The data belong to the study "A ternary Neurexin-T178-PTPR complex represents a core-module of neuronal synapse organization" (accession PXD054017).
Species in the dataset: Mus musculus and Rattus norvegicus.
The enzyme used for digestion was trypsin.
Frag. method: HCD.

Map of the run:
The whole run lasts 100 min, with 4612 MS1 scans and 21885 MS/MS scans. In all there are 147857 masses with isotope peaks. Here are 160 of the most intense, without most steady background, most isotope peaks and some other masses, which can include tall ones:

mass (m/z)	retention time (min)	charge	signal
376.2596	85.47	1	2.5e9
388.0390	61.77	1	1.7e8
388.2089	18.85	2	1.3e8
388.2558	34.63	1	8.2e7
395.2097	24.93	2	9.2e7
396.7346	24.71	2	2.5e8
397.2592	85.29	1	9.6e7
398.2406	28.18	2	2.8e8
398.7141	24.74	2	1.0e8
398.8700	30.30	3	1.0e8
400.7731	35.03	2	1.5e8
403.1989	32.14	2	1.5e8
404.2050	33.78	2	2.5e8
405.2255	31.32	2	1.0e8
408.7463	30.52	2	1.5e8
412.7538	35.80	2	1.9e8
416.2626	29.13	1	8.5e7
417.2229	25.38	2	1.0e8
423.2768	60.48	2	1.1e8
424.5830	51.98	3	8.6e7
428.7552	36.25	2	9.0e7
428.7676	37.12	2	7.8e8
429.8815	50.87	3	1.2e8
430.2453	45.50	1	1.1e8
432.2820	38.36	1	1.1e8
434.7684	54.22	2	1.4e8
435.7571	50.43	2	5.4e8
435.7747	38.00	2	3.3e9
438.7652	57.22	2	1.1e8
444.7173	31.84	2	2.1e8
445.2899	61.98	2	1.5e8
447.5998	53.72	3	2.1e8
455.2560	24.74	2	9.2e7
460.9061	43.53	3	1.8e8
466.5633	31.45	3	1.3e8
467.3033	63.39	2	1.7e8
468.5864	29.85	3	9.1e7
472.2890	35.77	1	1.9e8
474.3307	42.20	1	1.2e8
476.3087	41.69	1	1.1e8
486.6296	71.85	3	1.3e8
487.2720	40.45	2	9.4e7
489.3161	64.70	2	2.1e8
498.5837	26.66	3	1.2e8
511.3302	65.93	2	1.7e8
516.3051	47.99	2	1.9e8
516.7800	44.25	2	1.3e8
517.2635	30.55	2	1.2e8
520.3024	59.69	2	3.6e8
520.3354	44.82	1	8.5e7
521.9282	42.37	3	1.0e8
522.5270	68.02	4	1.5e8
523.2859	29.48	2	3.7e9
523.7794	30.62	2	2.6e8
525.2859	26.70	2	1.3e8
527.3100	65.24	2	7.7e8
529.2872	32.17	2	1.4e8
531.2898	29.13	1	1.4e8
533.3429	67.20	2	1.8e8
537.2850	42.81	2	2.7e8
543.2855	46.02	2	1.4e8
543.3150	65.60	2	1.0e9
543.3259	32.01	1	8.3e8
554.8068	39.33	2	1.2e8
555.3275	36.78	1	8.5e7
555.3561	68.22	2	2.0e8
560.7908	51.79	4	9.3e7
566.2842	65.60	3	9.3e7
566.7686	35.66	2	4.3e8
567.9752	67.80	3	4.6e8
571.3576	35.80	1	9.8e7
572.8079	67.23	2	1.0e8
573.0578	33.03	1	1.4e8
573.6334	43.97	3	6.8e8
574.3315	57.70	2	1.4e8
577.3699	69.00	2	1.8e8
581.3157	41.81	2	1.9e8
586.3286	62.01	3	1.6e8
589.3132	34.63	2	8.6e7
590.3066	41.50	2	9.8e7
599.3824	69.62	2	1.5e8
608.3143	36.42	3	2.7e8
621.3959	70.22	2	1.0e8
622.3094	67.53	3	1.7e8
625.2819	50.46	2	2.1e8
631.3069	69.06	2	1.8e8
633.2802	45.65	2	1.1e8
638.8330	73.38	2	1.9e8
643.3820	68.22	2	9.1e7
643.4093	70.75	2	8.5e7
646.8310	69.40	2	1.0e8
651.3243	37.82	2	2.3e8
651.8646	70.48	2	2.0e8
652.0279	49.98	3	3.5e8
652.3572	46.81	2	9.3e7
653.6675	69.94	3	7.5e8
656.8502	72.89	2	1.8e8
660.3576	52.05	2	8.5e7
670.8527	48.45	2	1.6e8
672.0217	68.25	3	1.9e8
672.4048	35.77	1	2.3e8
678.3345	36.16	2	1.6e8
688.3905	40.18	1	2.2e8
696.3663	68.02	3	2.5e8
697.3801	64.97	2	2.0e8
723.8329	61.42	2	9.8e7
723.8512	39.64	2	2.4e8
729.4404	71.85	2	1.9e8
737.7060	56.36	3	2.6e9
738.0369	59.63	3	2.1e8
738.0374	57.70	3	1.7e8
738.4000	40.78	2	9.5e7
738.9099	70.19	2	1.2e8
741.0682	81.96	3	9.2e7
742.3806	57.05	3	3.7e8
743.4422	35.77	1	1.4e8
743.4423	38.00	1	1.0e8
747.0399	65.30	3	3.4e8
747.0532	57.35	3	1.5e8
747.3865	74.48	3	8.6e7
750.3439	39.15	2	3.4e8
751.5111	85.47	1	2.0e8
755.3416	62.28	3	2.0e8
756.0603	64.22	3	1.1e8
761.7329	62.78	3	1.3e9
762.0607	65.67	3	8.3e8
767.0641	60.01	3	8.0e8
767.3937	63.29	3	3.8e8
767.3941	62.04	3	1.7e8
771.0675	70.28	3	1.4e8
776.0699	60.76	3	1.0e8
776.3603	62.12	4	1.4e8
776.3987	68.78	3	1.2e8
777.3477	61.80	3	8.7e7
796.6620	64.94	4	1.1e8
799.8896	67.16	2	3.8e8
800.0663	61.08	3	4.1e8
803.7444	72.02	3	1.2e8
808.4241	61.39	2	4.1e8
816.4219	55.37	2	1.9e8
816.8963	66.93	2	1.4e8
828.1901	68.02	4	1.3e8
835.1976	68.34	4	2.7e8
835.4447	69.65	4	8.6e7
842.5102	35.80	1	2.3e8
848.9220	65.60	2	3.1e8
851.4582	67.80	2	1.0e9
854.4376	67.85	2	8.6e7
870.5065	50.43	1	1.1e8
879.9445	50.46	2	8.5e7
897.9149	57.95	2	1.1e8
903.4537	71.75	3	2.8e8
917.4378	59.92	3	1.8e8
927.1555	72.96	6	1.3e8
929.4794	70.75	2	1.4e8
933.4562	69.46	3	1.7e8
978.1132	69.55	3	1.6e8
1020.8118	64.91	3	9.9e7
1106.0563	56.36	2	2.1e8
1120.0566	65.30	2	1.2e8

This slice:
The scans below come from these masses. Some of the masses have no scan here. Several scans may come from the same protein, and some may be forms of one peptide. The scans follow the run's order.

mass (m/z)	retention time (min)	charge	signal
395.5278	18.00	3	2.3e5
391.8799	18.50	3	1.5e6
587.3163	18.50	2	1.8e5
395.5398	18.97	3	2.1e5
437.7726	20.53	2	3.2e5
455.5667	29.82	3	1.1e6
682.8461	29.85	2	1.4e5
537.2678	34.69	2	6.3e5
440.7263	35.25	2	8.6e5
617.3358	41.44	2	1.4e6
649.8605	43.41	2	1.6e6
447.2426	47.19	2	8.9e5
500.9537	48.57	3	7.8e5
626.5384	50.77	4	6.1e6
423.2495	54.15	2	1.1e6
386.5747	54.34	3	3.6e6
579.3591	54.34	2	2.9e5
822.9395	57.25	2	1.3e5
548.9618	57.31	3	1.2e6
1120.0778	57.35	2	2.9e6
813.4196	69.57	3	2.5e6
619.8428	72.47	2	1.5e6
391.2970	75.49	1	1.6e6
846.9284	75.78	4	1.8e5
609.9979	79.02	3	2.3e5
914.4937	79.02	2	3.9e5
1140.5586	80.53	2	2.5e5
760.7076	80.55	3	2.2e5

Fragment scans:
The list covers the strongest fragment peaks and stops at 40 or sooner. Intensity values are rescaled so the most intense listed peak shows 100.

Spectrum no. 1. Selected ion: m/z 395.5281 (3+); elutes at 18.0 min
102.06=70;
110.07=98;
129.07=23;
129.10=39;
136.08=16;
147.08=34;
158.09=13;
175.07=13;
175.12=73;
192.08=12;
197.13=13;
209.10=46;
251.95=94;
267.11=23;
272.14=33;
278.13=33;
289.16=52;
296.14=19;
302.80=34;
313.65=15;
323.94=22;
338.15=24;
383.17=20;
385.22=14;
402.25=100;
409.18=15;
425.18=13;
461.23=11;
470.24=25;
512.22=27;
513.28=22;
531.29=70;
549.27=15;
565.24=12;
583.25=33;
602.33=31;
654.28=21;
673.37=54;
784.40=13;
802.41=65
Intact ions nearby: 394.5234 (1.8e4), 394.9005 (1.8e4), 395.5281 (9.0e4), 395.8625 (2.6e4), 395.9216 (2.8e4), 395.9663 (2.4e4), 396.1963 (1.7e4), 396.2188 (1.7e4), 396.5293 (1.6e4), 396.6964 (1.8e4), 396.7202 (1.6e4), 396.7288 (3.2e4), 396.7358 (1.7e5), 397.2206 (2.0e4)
Match: SSAHEAAELNR
ID confidence: 99%
Fragment matches: y(3) (402.25), imm(H) (110.07), y(1) (175.12), y(4) (531.29), imm(E) (102.06), y(7) (802.41), y(6) (673.37), y(2) (289.16), int AH (209.10), a(2) (147.08), b(6) (583.25), y(2)-17 (272.14), int SAH-18 (278.13), y(5) (602.33), b(5) (512.22), y(8)^2 (470.24), int AHE (338.15), int HE (267.11), y(4)-18 (513.28), b(7) (654.28), b(4) (383.17), int SAH (296.14), int AHEA (409.18), y(10)^2 (549.27), y(3)-17 (385.22), int SAHE (425.18), b(2) (175.07), y(7)-18 (784.40), y(1)-17 (158.09), b(6)-18 (565.24), y(8)-18^2 (461.23)

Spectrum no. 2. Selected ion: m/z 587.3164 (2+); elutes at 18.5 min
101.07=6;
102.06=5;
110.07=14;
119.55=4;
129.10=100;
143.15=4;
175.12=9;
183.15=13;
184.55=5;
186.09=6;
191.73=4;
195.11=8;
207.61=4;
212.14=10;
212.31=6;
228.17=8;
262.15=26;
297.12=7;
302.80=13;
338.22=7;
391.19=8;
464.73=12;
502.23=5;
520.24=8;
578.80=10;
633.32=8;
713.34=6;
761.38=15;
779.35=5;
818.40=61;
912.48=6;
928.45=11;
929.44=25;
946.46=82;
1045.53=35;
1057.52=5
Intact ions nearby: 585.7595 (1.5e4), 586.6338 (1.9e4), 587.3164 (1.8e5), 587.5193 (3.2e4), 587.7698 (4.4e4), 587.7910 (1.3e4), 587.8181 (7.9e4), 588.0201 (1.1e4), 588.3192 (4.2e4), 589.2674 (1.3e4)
Match: KVQGGALEESR
ID confidence: 99%
Fragment matches: y(9) (946.46), y(8) (818.40), y(10) (1045.53), y(2) (262.15), y(9)-17 (929.44), y(7) (761.38), y(9)-18^2 (464.73), y(9)-18 (928.45), precursor-17^2 (578.80), y(1) (175.12), y(4) (520.24), y(3) (391.19), b(2) (228.17), y(5) (633.32), b(3)-18 (338.22), int QG (186.09), b(9) (912.48), imm(Q) (101.07), y(4)-18 (502.23), imm(E) (102.06)

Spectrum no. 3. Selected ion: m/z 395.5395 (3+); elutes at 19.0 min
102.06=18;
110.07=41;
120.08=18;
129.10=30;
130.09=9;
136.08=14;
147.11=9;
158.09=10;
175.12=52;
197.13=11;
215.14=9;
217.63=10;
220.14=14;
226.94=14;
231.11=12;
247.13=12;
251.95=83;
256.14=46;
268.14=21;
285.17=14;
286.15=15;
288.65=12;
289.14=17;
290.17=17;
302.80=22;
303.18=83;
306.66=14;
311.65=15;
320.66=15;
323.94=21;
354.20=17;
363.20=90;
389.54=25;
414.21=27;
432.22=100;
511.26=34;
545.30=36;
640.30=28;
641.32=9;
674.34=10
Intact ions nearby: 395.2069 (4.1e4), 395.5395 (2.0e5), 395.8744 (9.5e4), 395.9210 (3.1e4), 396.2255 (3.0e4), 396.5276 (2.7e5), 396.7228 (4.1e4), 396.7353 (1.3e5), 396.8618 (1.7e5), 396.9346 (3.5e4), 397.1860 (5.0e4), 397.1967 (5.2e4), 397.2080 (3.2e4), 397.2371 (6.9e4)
Match: (pyro)-QRKDELEQR
ID confidence: 99%
Fragment matches: y(3) (432.22), y(2) (303.18), y(1) (175.12), b(4)^2 (256.14), y(4) (545.30), b(4) (511.26), b(5) (640.30), y(3)-18 (414.21), precursor-18^3 (389.54), b(2) (268.14), imm(E) (102.06), y(2)-17 (286.15), b(5)^2 (320.66), b(5)-18^2 (311.65), y(2)-18 (285.17), b(4)-18^2 (247.13), y(1)-17 (158.09), y(5) (674.34)

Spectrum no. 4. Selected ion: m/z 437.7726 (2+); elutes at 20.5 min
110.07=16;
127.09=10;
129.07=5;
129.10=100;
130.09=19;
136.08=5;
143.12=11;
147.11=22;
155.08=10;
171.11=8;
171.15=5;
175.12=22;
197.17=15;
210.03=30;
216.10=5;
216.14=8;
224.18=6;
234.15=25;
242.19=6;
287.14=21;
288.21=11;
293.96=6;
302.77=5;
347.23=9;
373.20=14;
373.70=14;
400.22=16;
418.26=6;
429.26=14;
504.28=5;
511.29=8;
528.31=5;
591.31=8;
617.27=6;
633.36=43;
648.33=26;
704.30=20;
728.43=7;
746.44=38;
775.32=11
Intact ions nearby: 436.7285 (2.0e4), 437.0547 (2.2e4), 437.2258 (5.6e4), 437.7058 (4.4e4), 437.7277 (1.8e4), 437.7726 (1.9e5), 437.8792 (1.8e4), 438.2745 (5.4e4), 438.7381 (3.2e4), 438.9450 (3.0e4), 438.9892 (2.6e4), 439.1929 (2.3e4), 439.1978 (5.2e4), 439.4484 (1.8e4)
Match: KLTNALSK
ID confidence: 99%
Fragment matches: y(1)-18 (129.10), y(6) (633.36), y(7) (746.44), y(2) (234.15), y(1) (147.11), int TNA (287.14), y(1)-17 (130.09), int LTNA (400.22), precursor-17^2 (429.26), y(3) (347.23), b(5)-17 (511.29), y(2)-18 (216.14), b(7) (728.43), y(4) (418.26), b(2) (242.19), b(2)-18 (224.18)

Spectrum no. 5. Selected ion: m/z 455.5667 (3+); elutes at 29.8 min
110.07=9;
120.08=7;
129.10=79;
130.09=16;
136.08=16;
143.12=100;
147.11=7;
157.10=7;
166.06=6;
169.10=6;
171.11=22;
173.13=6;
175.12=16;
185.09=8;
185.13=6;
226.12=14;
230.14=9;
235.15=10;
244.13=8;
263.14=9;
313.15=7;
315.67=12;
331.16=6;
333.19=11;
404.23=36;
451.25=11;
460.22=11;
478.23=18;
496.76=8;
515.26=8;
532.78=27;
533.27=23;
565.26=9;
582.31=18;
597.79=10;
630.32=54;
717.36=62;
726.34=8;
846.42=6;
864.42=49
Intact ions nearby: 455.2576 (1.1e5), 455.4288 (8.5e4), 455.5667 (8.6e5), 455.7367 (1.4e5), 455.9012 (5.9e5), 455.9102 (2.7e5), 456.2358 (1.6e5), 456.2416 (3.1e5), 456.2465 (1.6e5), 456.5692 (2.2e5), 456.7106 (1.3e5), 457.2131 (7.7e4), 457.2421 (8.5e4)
Match: AVSDKFSPEAASR
ID confidence: 99%
Fragment matches: a(2) (143.12), y(7) (717.36), y(6) (630.32), y(8) (864.42), y(4) (404.23), y(5) (533.27), b(2) (171.11), int SDKF (478.23), y(1) (175.12), y(6)^2 (315.67), y(3) (333.19), y(11)^2 (597.79), y(9)^2 (496.76), int SP (185.09), y(5)-18 (515.26), int DK (244.13), imm(F) (120.08), int SDK-18 (313.15), int SP-28 (157.10), int SDK (331.16), y(8)-18 (846.42)

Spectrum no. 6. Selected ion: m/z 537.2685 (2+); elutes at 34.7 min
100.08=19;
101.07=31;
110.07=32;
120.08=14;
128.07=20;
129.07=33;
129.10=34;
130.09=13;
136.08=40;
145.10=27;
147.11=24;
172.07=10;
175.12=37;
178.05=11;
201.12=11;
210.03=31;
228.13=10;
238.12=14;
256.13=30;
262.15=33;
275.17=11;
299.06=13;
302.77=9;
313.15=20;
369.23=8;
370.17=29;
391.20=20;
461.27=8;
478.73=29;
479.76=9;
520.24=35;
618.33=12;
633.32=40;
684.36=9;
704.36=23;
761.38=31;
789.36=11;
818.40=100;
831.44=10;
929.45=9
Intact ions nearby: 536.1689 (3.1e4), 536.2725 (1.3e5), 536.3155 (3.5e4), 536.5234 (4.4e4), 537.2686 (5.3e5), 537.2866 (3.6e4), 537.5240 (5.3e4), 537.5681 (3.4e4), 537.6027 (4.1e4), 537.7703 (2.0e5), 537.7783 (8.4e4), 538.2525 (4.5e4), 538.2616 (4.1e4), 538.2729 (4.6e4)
Relative to scan 2, this peptide measures about 100.10 Da lighter. Shared peaks include scan 2's y(1), y(2), y(3), y(4), y(5), y(7) and y(8). Shifted by that mass: scan 2's b(2) to 128.07 (b(1) here).
Match: (fo)-VQGGALEESR
ID confidence: 90%
Fragment matches: y(8) (818.40), y(5) (633.32), y(1) (175.12), y(4) (520.24), int GA (129.07), y(2) (262.15), y(7) (761.38), imm(Q) (101.07), b(2) (256.13), b(4) (370.17), y(6) (704.36), b(3) (313.15), b(1) (128.07), y(3) (391.20), a(1) (100.08), b(2)-18 (238.12), a(2) (228.13)

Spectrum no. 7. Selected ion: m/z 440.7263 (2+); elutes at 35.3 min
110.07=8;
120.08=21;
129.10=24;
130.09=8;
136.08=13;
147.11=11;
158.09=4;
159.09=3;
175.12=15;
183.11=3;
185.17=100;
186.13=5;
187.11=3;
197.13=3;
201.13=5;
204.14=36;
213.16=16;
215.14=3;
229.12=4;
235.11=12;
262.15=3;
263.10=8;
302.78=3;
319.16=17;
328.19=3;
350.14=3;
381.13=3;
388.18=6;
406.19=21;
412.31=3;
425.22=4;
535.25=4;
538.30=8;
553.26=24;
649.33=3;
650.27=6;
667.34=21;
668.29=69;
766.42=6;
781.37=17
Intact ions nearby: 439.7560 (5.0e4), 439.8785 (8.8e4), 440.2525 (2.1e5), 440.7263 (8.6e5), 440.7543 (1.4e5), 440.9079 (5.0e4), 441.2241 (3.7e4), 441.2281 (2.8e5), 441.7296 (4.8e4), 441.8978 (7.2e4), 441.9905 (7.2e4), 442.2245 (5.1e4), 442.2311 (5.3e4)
Match: VIDFSDGK
ID confidence: 99%
Fragment matches: a(2) (185.17), y(6) (668.29), y(2) (204.14), y(5) (553.26), y(1)-18 (129.10), imm(F) (120.08), y(4) (406.19), y(7) (781.37), y(3) (319.16), b(2) (213.16), int FS (235.11), y(1) (147.11), y(1)-17 (130.09), int DF (263.10), y(4)-18 (388.18), int ID-28 (201.13), y(2)-18 (186.13), int ID (229.12), y(5)-18 (535.25), int DFS (350.14), y(2)-17 (187.11), b(3) (328.19)

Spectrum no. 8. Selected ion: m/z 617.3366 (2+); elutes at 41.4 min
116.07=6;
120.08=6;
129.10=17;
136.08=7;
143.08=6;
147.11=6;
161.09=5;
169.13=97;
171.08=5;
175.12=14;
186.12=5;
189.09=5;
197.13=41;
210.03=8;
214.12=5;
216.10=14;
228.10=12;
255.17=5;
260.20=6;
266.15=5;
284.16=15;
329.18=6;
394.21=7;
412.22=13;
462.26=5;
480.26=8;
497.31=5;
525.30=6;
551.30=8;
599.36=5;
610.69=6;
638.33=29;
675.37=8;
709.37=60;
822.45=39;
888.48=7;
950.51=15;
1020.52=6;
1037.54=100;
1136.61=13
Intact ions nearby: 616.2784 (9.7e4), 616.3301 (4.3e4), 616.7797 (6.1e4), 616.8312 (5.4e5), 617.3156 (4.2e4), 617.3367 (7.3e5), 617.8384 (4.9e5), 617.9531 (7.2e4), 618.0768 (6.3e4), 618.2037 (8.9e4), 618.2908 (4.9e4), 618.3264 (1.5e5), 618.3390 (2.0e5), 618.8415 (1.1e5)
Match: PVSQLASAGTFR
ID confidence: 99%
Fragment matches: y(10) (1037.54), a(2) (169.13), y(7) (709.37), b(2) (197.13), y(8) (822.45), y(6) (638.33), b(3) (284.16), y(9) (950.51), y(1) (175.12), int SQ (216.10), y(11) (1136.61), b(4) (412.22), y(5) (551.30), y(4) (480.26), b(4)-18 (394.21), int SQL (329.18), b(5) (525.30), y(10)-17 (1020.52), imm(F) (120.08), b(3)-18 (266.15), a(5) (497.31)

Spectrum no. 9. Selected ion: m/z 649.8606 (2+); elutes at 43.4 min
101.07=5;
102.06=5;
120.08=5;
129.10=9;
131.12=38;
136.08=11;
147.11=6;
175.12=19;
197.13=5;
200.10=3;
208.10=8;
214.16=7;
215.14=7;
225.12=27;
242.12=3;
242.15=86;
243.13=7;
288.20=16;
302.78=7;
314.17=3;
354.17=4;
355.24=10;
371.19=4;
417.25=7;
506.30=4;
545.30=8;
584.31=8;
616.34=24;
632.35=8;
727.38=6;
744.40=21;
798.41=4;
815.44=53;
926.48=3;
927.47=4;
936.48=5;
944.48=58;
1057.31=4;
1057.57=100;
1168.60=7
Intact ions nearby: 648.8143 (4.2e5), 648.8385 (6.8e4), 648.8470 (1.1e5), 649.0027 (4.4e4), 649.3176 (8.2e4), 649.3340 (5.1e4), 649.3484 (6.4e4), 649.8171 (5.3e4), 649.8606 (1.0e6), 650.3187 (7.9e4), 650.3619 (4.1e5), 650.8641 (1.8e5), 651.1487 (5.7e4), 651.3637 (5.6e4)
Match: LQLEAQAQELR
ID confidence: 99%
Fragment matches: y(9) (1057.57), b(2) (242.15), y(8) (944.48), y(7) (815.44), b(2)-17 (225.12), y(5) (616.34), y(6) (744.40), y(1) (175.12), y(2) (288.20), b(3) (355.24), y(4) (545.30), y(10)-18^2 (584.31), int LE-28 (215.14), a(2) (214.16), int LE (243.13), y(3) (417.25), y(10)-17 (1168.60), y(6)-17 (727.38), imm(Q) (101.07), imm(E) (102.06), int QLE (371.19), y(8)-18 (926.48), int LEA (314.17), int AQ (200.10)

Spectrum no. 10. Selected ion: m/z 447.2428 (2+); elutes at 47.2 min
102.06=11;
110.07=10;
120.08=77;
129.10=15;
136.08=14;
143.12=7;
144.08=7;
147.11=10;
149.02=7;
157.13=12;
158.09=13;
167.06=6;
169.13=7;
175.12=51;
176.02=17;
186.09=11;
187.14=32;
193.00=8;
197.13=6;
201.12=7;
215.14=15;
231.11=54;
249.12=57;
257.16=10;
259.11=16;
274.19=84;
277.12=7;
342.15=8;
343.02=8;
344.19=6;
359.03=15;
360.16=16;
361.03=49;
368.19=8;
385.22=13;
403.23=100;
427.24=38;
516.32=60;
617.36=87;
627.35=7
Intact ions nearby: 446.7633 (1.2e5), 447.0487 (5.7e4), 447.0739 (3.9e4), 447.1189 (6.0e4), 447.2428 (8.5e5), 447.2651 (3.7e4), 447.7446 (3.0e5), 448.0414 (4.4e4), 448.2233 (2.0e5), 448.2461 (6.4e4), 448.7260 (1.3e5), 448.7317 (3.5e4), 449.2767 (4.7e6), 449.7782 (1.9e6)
Match: EFTLEVR
ID confidence: 99%
Fragment matches: y(3) (403.23), y(5) (617.36), y(2) (274.19), imm(F) (120.08), y(4) (516.32), a(2) (249.12), y(1) (175.12), int TL-28 (187.14), b(3)-18 (360.16), b(2)-18 (259.11), int TL (215.14), y(1)-17 (158.09), y(3)-18 (385.22), a(1) (102.06), y(2)-17 (257.16), b(2) (277.12), int TL-18 (197.13), int TLE (344.19)

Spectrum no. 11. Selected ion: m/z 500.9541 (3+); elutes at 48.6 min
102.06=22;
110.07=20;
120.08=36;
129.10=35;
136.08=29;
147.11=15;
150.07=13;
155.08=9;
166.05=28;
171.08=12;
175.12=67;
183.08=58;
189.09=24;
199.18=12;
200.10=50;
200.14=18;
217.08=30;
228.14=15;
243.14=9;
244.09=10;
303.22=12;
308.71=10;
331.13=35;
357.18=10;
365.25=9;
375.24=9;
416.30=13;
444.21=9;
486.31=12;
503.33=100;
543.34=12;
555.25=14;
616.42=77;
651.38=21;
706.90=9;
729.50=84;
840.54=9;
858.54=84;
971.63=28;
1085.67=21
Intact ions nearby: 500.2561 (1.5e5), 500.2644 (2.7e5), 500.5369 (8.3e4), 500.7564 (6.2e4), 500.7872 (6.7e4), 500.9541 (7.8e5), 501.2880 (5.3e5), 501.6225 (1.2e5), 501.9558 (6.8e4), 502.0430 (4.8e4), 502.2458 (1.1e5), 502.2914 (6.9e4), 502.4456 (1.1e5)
Match: AQSENLELLSLKR
ID confidence: 99%
Fragment matches: y(4) (503.33), y(6) (729.50), y(7) (858.54), y(5) (616.42), y(1) (175.12), b(2)-17 (183.08), b(2) (200.10), int SEN (331.13), int SE (217.08), y(8) (971.63), int SE-28 (189.09), imm(E) (102.06), y(11)^2 (651.38), y(9) (1085.67), y(3)-17^2 (200.14), int NL (228.14), y(3) (416.30), y(2) (303.22), y(9)^2 (543.34), y(8)^2 (486.31), int EN (244.09), int ENL (357.18), y(5)^2 (308.71), y(12)-17^2 (706.90), y(6)^2 (365.25), y(7)-18 (840.54), int LE (243.14)

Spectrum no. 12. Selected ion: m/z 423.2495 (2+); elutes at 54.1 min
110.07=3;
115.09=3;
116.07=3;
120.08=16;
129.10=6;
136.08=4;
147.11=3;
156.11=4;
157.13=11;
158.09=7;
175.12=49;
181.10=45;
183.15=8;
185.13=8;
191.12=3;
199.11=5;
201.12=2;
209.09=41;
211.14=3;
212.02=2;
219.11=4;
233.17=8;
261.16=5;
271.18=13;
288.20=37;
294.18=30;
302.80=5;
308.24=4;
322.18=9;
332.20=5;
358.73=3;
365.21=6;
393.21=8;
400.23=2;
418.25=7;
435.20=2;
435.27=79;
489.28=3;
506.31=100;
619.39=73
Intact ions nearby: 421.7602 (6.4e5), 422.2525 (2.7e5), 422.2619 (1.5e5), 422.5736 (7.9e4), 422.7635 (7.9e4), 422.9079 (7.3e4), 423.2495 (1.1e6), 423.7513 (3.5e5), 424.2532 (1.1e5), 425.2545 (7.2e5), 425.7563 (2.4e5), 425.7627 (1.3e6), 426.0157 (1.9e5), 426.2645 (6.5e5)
Match: EPLAFLR
ID confidence: 99%
Fragment matches: y(4) (506.31), y(3) (435.27), y(5) (619.39), y(1) (175.12), b(2)-18 (209.09), y(2) (288.20), imm(F) (120.08), y(2)-17 (271.18), int LA-28 (157.13), b(3)-18 (322.18), int PL-28 (183.15), b(4)-18 (393.21), int FL-28 (233.17), int LA (185.13), y(3)-17 (418.25), y(1)-17 (158.09), int LAF (332.20), a(2) (199.11), int FL (261.16), int AF (219.11), int PL (211.14), int AF-28 (191.12), y(6)^2 (358.73), y(4)-17 (489.28)

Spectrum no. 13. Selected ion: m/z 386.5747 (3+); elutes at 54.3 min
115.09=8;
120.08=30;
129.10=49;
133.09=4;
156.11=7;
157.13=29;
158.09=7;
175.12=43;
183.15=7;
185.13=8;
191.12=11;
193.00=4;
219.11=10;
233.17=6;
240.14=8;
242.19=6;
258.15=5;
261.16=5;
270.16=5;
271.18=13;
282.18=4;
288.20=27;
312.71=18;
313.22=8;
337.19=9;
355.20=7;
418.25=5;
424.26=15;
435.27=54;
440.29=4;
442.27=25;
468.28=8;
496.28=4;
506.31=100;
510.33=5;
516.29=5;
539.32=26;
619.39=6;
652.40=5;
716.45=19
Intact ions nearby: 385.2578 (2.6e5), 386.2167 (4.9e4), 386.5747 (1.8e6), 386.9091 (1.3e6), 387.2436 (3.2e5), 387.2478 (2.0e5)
Against scan 12, this peptide measures about 312.22 Da heavier. The peaks in common include scan 12's y(1), y(2), y(3), y(4) and y(5).
Match: ALKEPLAFLR
ID confidence: 99%
Fragment matches: y(4) (506.31), y(3) (435.27), y(1) (175.12), imm(F) (120.08), a(2) (157.13), y(2) (288.20), b(5) (539.32), b(4) (442.27), y(6) (716.45), b(4)-18 (424.26), y(2)-17 (271.18), int AF-28 (191.12), int AF (219.11), int KEP-18 (337.19), b(2) (185.13), int LKEP (468.28), int KE-18 (240.14), y(1)-17 (158.09), int KEP (355.20), y(5) (619.39), int LK (242.19), b(5)^2 (270.16), y(3)-17 (418.25), b(5)-18^2 (261.16), b(6) (652.40), int KE (258.15), int PLA (282.18)

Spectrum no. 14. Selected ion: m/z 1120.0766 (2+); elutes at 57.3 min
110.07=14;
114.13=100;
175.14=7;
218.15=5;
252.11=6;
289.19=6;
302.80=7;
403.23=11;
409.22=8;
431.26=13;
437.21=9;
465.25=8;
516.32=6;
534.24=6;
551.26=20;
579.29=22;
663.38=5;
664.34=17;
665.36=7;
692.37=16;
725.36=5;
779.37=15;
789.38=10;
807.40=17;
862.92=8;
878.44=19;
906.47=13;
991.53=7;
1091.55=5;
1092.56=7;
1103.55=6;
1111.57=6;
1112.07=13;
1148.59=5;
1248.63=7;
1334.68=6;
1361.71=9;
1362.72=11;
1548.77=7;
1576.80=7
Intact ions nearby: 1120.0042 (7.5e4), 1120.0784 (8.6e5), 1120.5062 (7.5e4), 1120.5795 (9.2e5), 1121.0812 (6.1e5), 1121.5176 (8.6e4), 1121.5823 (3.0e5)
Match: not identified

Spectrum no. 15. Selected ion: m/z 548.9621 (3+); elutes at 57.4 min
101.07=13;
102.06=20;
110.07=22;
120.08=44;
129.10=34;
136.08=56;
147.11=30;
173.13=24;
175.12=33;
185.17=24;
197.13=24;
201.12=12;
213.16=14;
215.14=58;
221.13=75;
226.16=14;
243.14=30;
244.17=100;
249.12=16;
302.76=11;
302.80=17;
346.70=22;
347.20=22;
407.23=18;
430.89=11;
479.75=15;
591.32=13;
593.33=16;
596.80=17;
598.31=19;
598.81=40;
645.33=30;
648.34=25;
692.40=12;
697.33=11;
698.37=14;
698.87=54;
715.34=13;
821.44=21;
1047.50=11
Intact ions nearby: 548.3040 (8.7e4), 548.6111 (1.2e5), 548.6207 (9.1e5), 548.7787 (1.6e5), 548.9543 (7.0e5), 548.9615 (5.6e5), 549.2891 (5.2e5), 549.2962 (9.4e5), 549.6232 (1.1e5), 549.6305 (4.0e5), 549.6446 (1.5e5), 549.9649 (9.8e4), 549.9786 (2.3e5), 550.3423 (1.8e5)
Match: ELLPSFHEVSVYPK
ID confidence: 99%
Fragment matches: y(2) (244.17), a(2) (215.14), imm(Y) (136.08), imm(F) (120.08), y(1)-18 (129.10), y(1) (147.11), b(2) (243.14), y(11)^2 (645.33), imm(H) (110.07), y(7) (821.44), a(1) (102.06), y(3) (407.23), y(10)^2 (596.80), y(5) (593.33), y(8)^2 (479.75), y(2)-18 (226.16), y(6) (692.40), int PSFHEV (697.33)

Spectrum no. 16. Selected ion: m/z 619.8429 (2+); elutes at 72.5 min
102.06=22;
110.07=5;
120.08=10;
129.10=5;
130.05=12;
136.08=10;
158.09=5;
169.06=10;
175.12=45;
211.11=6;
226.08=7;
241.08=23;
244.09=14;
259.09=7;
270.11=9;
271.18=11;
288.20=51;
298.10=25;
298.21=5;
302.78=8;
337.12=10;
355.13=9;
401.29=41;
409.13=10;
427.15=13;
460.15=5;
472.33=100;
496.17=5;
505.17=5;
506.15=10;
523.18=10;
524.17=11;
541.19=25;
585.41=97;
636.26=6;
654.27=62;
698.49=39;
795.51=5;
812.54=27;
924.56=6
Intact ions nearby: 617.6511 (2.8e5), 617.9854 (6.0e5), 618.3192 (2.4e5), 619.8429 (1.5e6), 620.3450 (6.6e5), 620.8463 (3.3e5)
Match: (pyro)-QGEENLLAILR
ID confidence: 99%
Fragment matches: y(4) (472.33), y(5) (585.41), b(6) (654.27), y(2) (288.20), y(1) (175.12), y(3) (401.29), y(6) (698.49), y(7) (812.54), b(5) (541.19), b(3) (298.10), int EE-18 (241.08), imm(E) (102.06), int EN (244.09), b(4) (427.15), y(2)-17 (271.18), b(5)-17 (524.17), b(5)-18 (523.18), b(4)-18 (409.13), b(2) (169.06), a(3) (270.11), int EE (259.09), int EN-18 (226.08), b(6)-18 (636.26), y(8)-17 (924.56), y(7)-17 (795.51), int LLA (298.21), y(1)-17 (158.09)

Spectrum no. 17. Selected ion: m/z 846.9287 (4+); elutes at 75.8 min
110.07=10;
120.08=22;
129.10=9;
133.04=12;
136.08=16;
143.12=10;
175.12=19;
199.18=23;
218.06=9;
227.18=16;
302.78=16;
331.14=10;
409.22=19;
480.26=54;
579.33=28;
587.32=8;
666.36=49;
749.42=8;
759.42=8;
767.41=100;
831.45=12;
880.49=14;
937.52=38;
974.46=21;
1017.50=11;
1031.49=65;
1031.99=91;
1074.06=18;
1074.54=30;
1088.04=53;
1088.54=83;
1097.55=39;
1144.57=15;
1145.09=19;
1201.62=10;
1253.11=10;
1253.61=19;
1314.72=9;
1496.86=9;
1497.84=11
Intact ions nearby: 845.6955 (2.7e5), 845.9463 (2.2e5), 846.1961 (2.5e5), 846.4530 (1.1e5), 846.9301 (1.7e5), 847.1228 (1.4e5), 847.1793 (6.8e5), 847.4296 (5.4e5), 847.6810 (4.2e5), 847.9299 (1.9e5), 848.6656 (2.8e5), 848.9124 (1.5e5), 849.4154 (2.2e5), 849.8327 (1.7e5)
Match: LFDLRADQELLMYSHDNIIC(cam)GITSVAFSR
ID confidence: 99%
Fragment matches: y(7) (767.41), b(17)^2 M+1 (1031.99), b(9) (1088.54), b(17)^2 (1031.49), y(4) (480.26), b(18)^2 (1088.04), y(6) (666.36), y(10) (1097.55), y(9) (937.52), y(5) (579.33), int LL-28 (199.18), imm(F) (120.08), b(16)^2 (974.46), b(21)^2 M+1 (1253.61), y(1) (175.12), y(3) (409.22), int LL (227.18), imm(Y) (136.08), b(19)^2 (1144.57), y(8) (880.49), imm(C(cam)) (133.04), b(7) (831.45), int IC(cam)G (331.14), b(21)^2 (1253.11), b(10) (1201.62), imm(H) (110.07), b(11) (1314.72), int C(cam)G (218.06)

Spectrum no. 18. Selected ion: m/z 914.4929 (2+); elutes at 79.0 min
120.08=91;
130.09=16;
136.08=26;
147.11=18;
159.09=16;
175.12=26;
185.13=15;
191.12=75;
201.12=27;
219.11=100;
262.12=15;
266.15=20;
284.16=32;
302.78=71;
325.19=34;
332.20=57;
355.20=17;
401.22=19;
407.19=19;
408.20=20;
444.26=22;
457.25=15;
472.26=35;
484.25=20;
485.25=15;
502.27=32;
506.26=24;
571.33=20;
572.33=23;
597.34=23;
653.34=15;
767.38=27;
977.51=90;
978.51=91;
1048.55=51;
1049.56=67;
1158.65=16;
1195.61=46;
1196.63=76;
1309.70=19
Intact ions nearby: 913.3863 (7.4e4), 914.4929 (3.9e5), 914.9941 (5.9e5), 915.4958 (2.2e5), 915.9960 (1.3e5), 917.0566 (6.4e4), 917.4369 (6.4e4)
Match: AFLSTLFAPLNFVMEK
ID confidence: 99%
Fragment matches: b(2) (219.11), imm(F) (120.08), y(8) M+1 (978.51), y(8) (977.51), a(2) (191.12), b(3) (332.20), y(9) (1048.55), y(10) (1195.61), int PLN (325.19), b(5)-18 (502.27), y(6) (767.38), int LS (201.12), y(4) (506.26), y(3) (407.19), b(4)-18 (401.22), y(1) (147.11), y(1)-17 (130.09), y(5) (653.34), int NF (262.12)

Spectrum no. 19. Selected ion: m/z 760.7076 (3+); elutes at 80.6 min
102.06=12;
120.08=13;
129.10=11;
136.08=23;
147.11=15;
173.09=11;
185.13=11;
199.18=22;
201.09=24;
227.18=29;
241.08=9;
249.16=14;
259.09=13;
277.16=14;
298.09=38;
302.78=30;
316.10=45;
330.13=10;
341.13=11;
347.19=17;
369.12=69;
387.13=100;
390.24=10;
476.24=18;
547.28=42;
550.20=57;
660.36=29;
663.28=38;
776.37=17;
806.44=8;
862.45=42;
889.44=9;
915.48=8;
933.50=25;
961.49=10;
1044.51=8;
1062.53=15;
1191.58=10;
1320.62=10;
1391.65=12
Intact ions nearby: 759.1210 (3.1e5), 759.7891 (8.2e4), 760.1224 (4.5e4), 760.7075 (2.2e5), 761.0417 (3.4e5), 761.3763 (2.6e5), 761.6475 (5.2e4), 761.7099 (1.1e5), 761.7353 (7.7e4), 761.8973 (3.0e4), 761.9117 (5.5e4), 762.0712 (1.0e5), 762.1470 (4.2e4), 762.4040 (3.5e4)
Match: C(pyrocam)ATAYILLAEEEATTIAEAEK
ID confidence: 70%
Other candidates: something else (confidence 30%)
Fragment matches: b(4) (387.13), b(4)-18 (369.12), b(5) (550.20), b(3) (316.10), y(8) (862.45), y(5) (547.28), b(3)-18 (298.09), b(6) (663.28), y(6) (660.36), int IL (227.18), y(9) (933.50), int AE (201.09), imm(Y) (136.08), int IL-28 (199.18), y(4) (476.24), b(7) (776.37), y(3) (347.19), y(1) (147.11), y(10) (1062.53), int YI-28 (249.16), int YI (277.16), int EE (259.09), imm(E) (102.06), y(13) (1391.65), y(1)-18 (129.10), int AT (173.09), int LA (185.13), y(11) (1191.58), y(12) (1320.62), int YIL (390.24), int AEE (330.13), int EE-18 (241.08), b(8) (889.44), y(9)-18 (915.48), y(10)-18 (1044.51)

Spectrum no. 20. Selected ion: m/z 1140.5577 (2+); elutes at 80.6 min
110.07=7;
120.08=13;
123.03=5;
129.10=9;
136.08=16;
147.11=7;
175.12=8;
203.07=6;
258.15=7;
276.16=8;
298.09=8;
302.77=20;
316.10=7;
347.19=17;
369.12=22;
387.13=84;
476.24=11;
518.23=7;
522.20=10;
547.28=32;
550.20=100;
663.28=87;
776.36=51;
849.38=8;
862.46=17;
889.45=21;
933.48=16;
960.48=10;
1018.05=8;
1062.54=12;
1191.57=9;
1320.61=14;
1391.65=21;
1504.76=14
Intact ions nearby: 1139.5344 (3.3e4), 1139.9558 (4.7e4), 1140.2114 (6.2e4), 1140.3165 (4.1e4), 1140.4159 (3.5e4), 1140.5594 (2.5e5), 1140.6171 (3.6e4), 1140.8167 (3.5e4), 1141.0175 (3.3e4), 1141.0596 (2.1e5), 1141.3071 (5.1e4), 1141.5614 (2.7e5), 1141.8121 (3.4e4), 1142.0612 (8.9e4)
Match: C(pyrocam)ATAYILLAEEEATTIAEAEK
ID confidence: 70%
Other candidates: something else (confidence 30%)
Fragment matches: b(5) (550.20), b(6) (663.28), b(4) (387.13), b(7) (776.36), y(5) (547.28), b(4)-18 (369.12), y(13) (1391.65), b(8) (889.45), y(3) (347.19), y(8) (862.46), imm(Y) (136.08), y(9) (933.48), y(12) (1320.61), y(14) (1504.76), y(10) (1062.54), y(4) (476.24), a(5) (522.20), b(9) (960.48), y(1)-18 (129.10), y(11) (1191.57), b(3)-18 (298.09), y(2) (276.16), y(2)-18 (258.15), y(1) (147.11), b(3) (316.10)

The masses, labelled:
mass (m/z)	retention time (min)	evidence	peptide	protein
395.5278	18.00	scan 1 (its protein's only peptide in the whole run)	SSAHEAAELNR	Gsg1l (rests on one peptide)
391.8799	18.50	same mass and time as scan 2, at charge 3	KVQGGALEESR	Cct7
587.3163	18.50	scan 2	KVQGGALEESR	Cct7
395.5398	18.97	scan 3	(pyro)-QRKDELEQR	Dtna (or a close relative)
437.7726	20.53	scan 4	KLTNALSK	Dtna
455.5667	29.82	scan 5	AVSDKFSPEAASR	St7
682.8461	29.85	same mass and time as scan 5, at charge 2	AVSDKFSPEAASR	St7
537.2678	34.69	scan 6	(fo)-VQGGALEESR	Cct7
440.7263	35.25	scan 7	VIDFSDGK	Ig-like domain-containing protein (A0ABK0LXE8)
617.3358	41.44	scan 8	PVSQLASAGTFR	Synpr
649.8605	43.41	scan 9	LQLEAQAQELR	Mrps26
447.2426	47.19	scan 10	EFTLEVR	Mrps26
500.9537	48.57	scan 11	AQSENLELLSLKR	Hycc1
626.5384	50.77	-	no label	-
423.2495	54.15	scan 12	EPLAFLR	Synpr
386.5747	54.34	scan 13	ALKEPLAFLR	Synpr
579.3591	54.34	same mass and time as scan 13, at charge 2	ALKEPLAFLR	Synpr
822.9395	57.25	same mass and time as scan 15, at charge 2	ELLPSFHEVSVYPK	St7
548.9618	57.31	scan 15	ELLPSFHEVSVYPK	St7
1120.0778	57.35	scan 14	no label	-
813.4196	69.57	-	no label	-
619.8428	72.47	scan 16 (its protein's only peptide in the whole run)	(pyro)-QGEENLLAILR	Slc35f1 (rests on one peptide)
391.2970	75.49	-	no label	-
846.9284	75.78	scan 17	LFDLRADQELLMYSHDNIIC(cam)GITSVAFSR	Gnb2
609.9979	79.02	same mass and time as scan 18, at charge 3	AFLSTLFAPLNFVMEK	St7
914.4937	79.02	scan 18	AFLSTLFAPLNFVMEK	St7
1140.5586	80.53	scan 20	C(pyrocam)ATAYILLAEEEATTIAEAEK (uncertain)	St7, if the peptide is right
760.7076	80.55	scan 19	C(pyrocam)ATAYILLAEEEATTIAEAEK (uncertain)	St7, if the peptide is right

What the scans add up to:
- Scans 2 and 6: 2 peptides of T-complex protein 1 subunit eta (Cct7, A0A8I6AR12, Rattus norvegicus). These scans cover residues 199-209 of its 544 residues.
- Scans 3 and 4: 2 peptides of Dystrobrevin alpha (Dtna, Q9D2N4, Mus musculus). These scans cover residues 298-305 and 520-528 of its 746 residues. 1 of the peptides could also come from a close relative.
- Scans 5, 15 and 18: 3 peptides of Suppressor of tumorigenicity 7 protein (St7, Q99M96, Mus musculus). These scans cover residues 380-392, 496-509 and 546-561 of its 577 residues. Scans 19 and 20 may belong here too.
- Scans 8, 12 and 13: 3 peptides of Synaptoporin, isoform CRA_c (Synpr, A6K082, Rattus norvegicus). These scans cover residues 3-24 of its 285 residues.
- Scans 9 and 10: 2 peptides of Small ribosomal subunit protein mS26 (Mrps26, Q9EPJ3, Rattus norvegicus). These scans cover residues 73-79 and 124-134 of its 200 residues.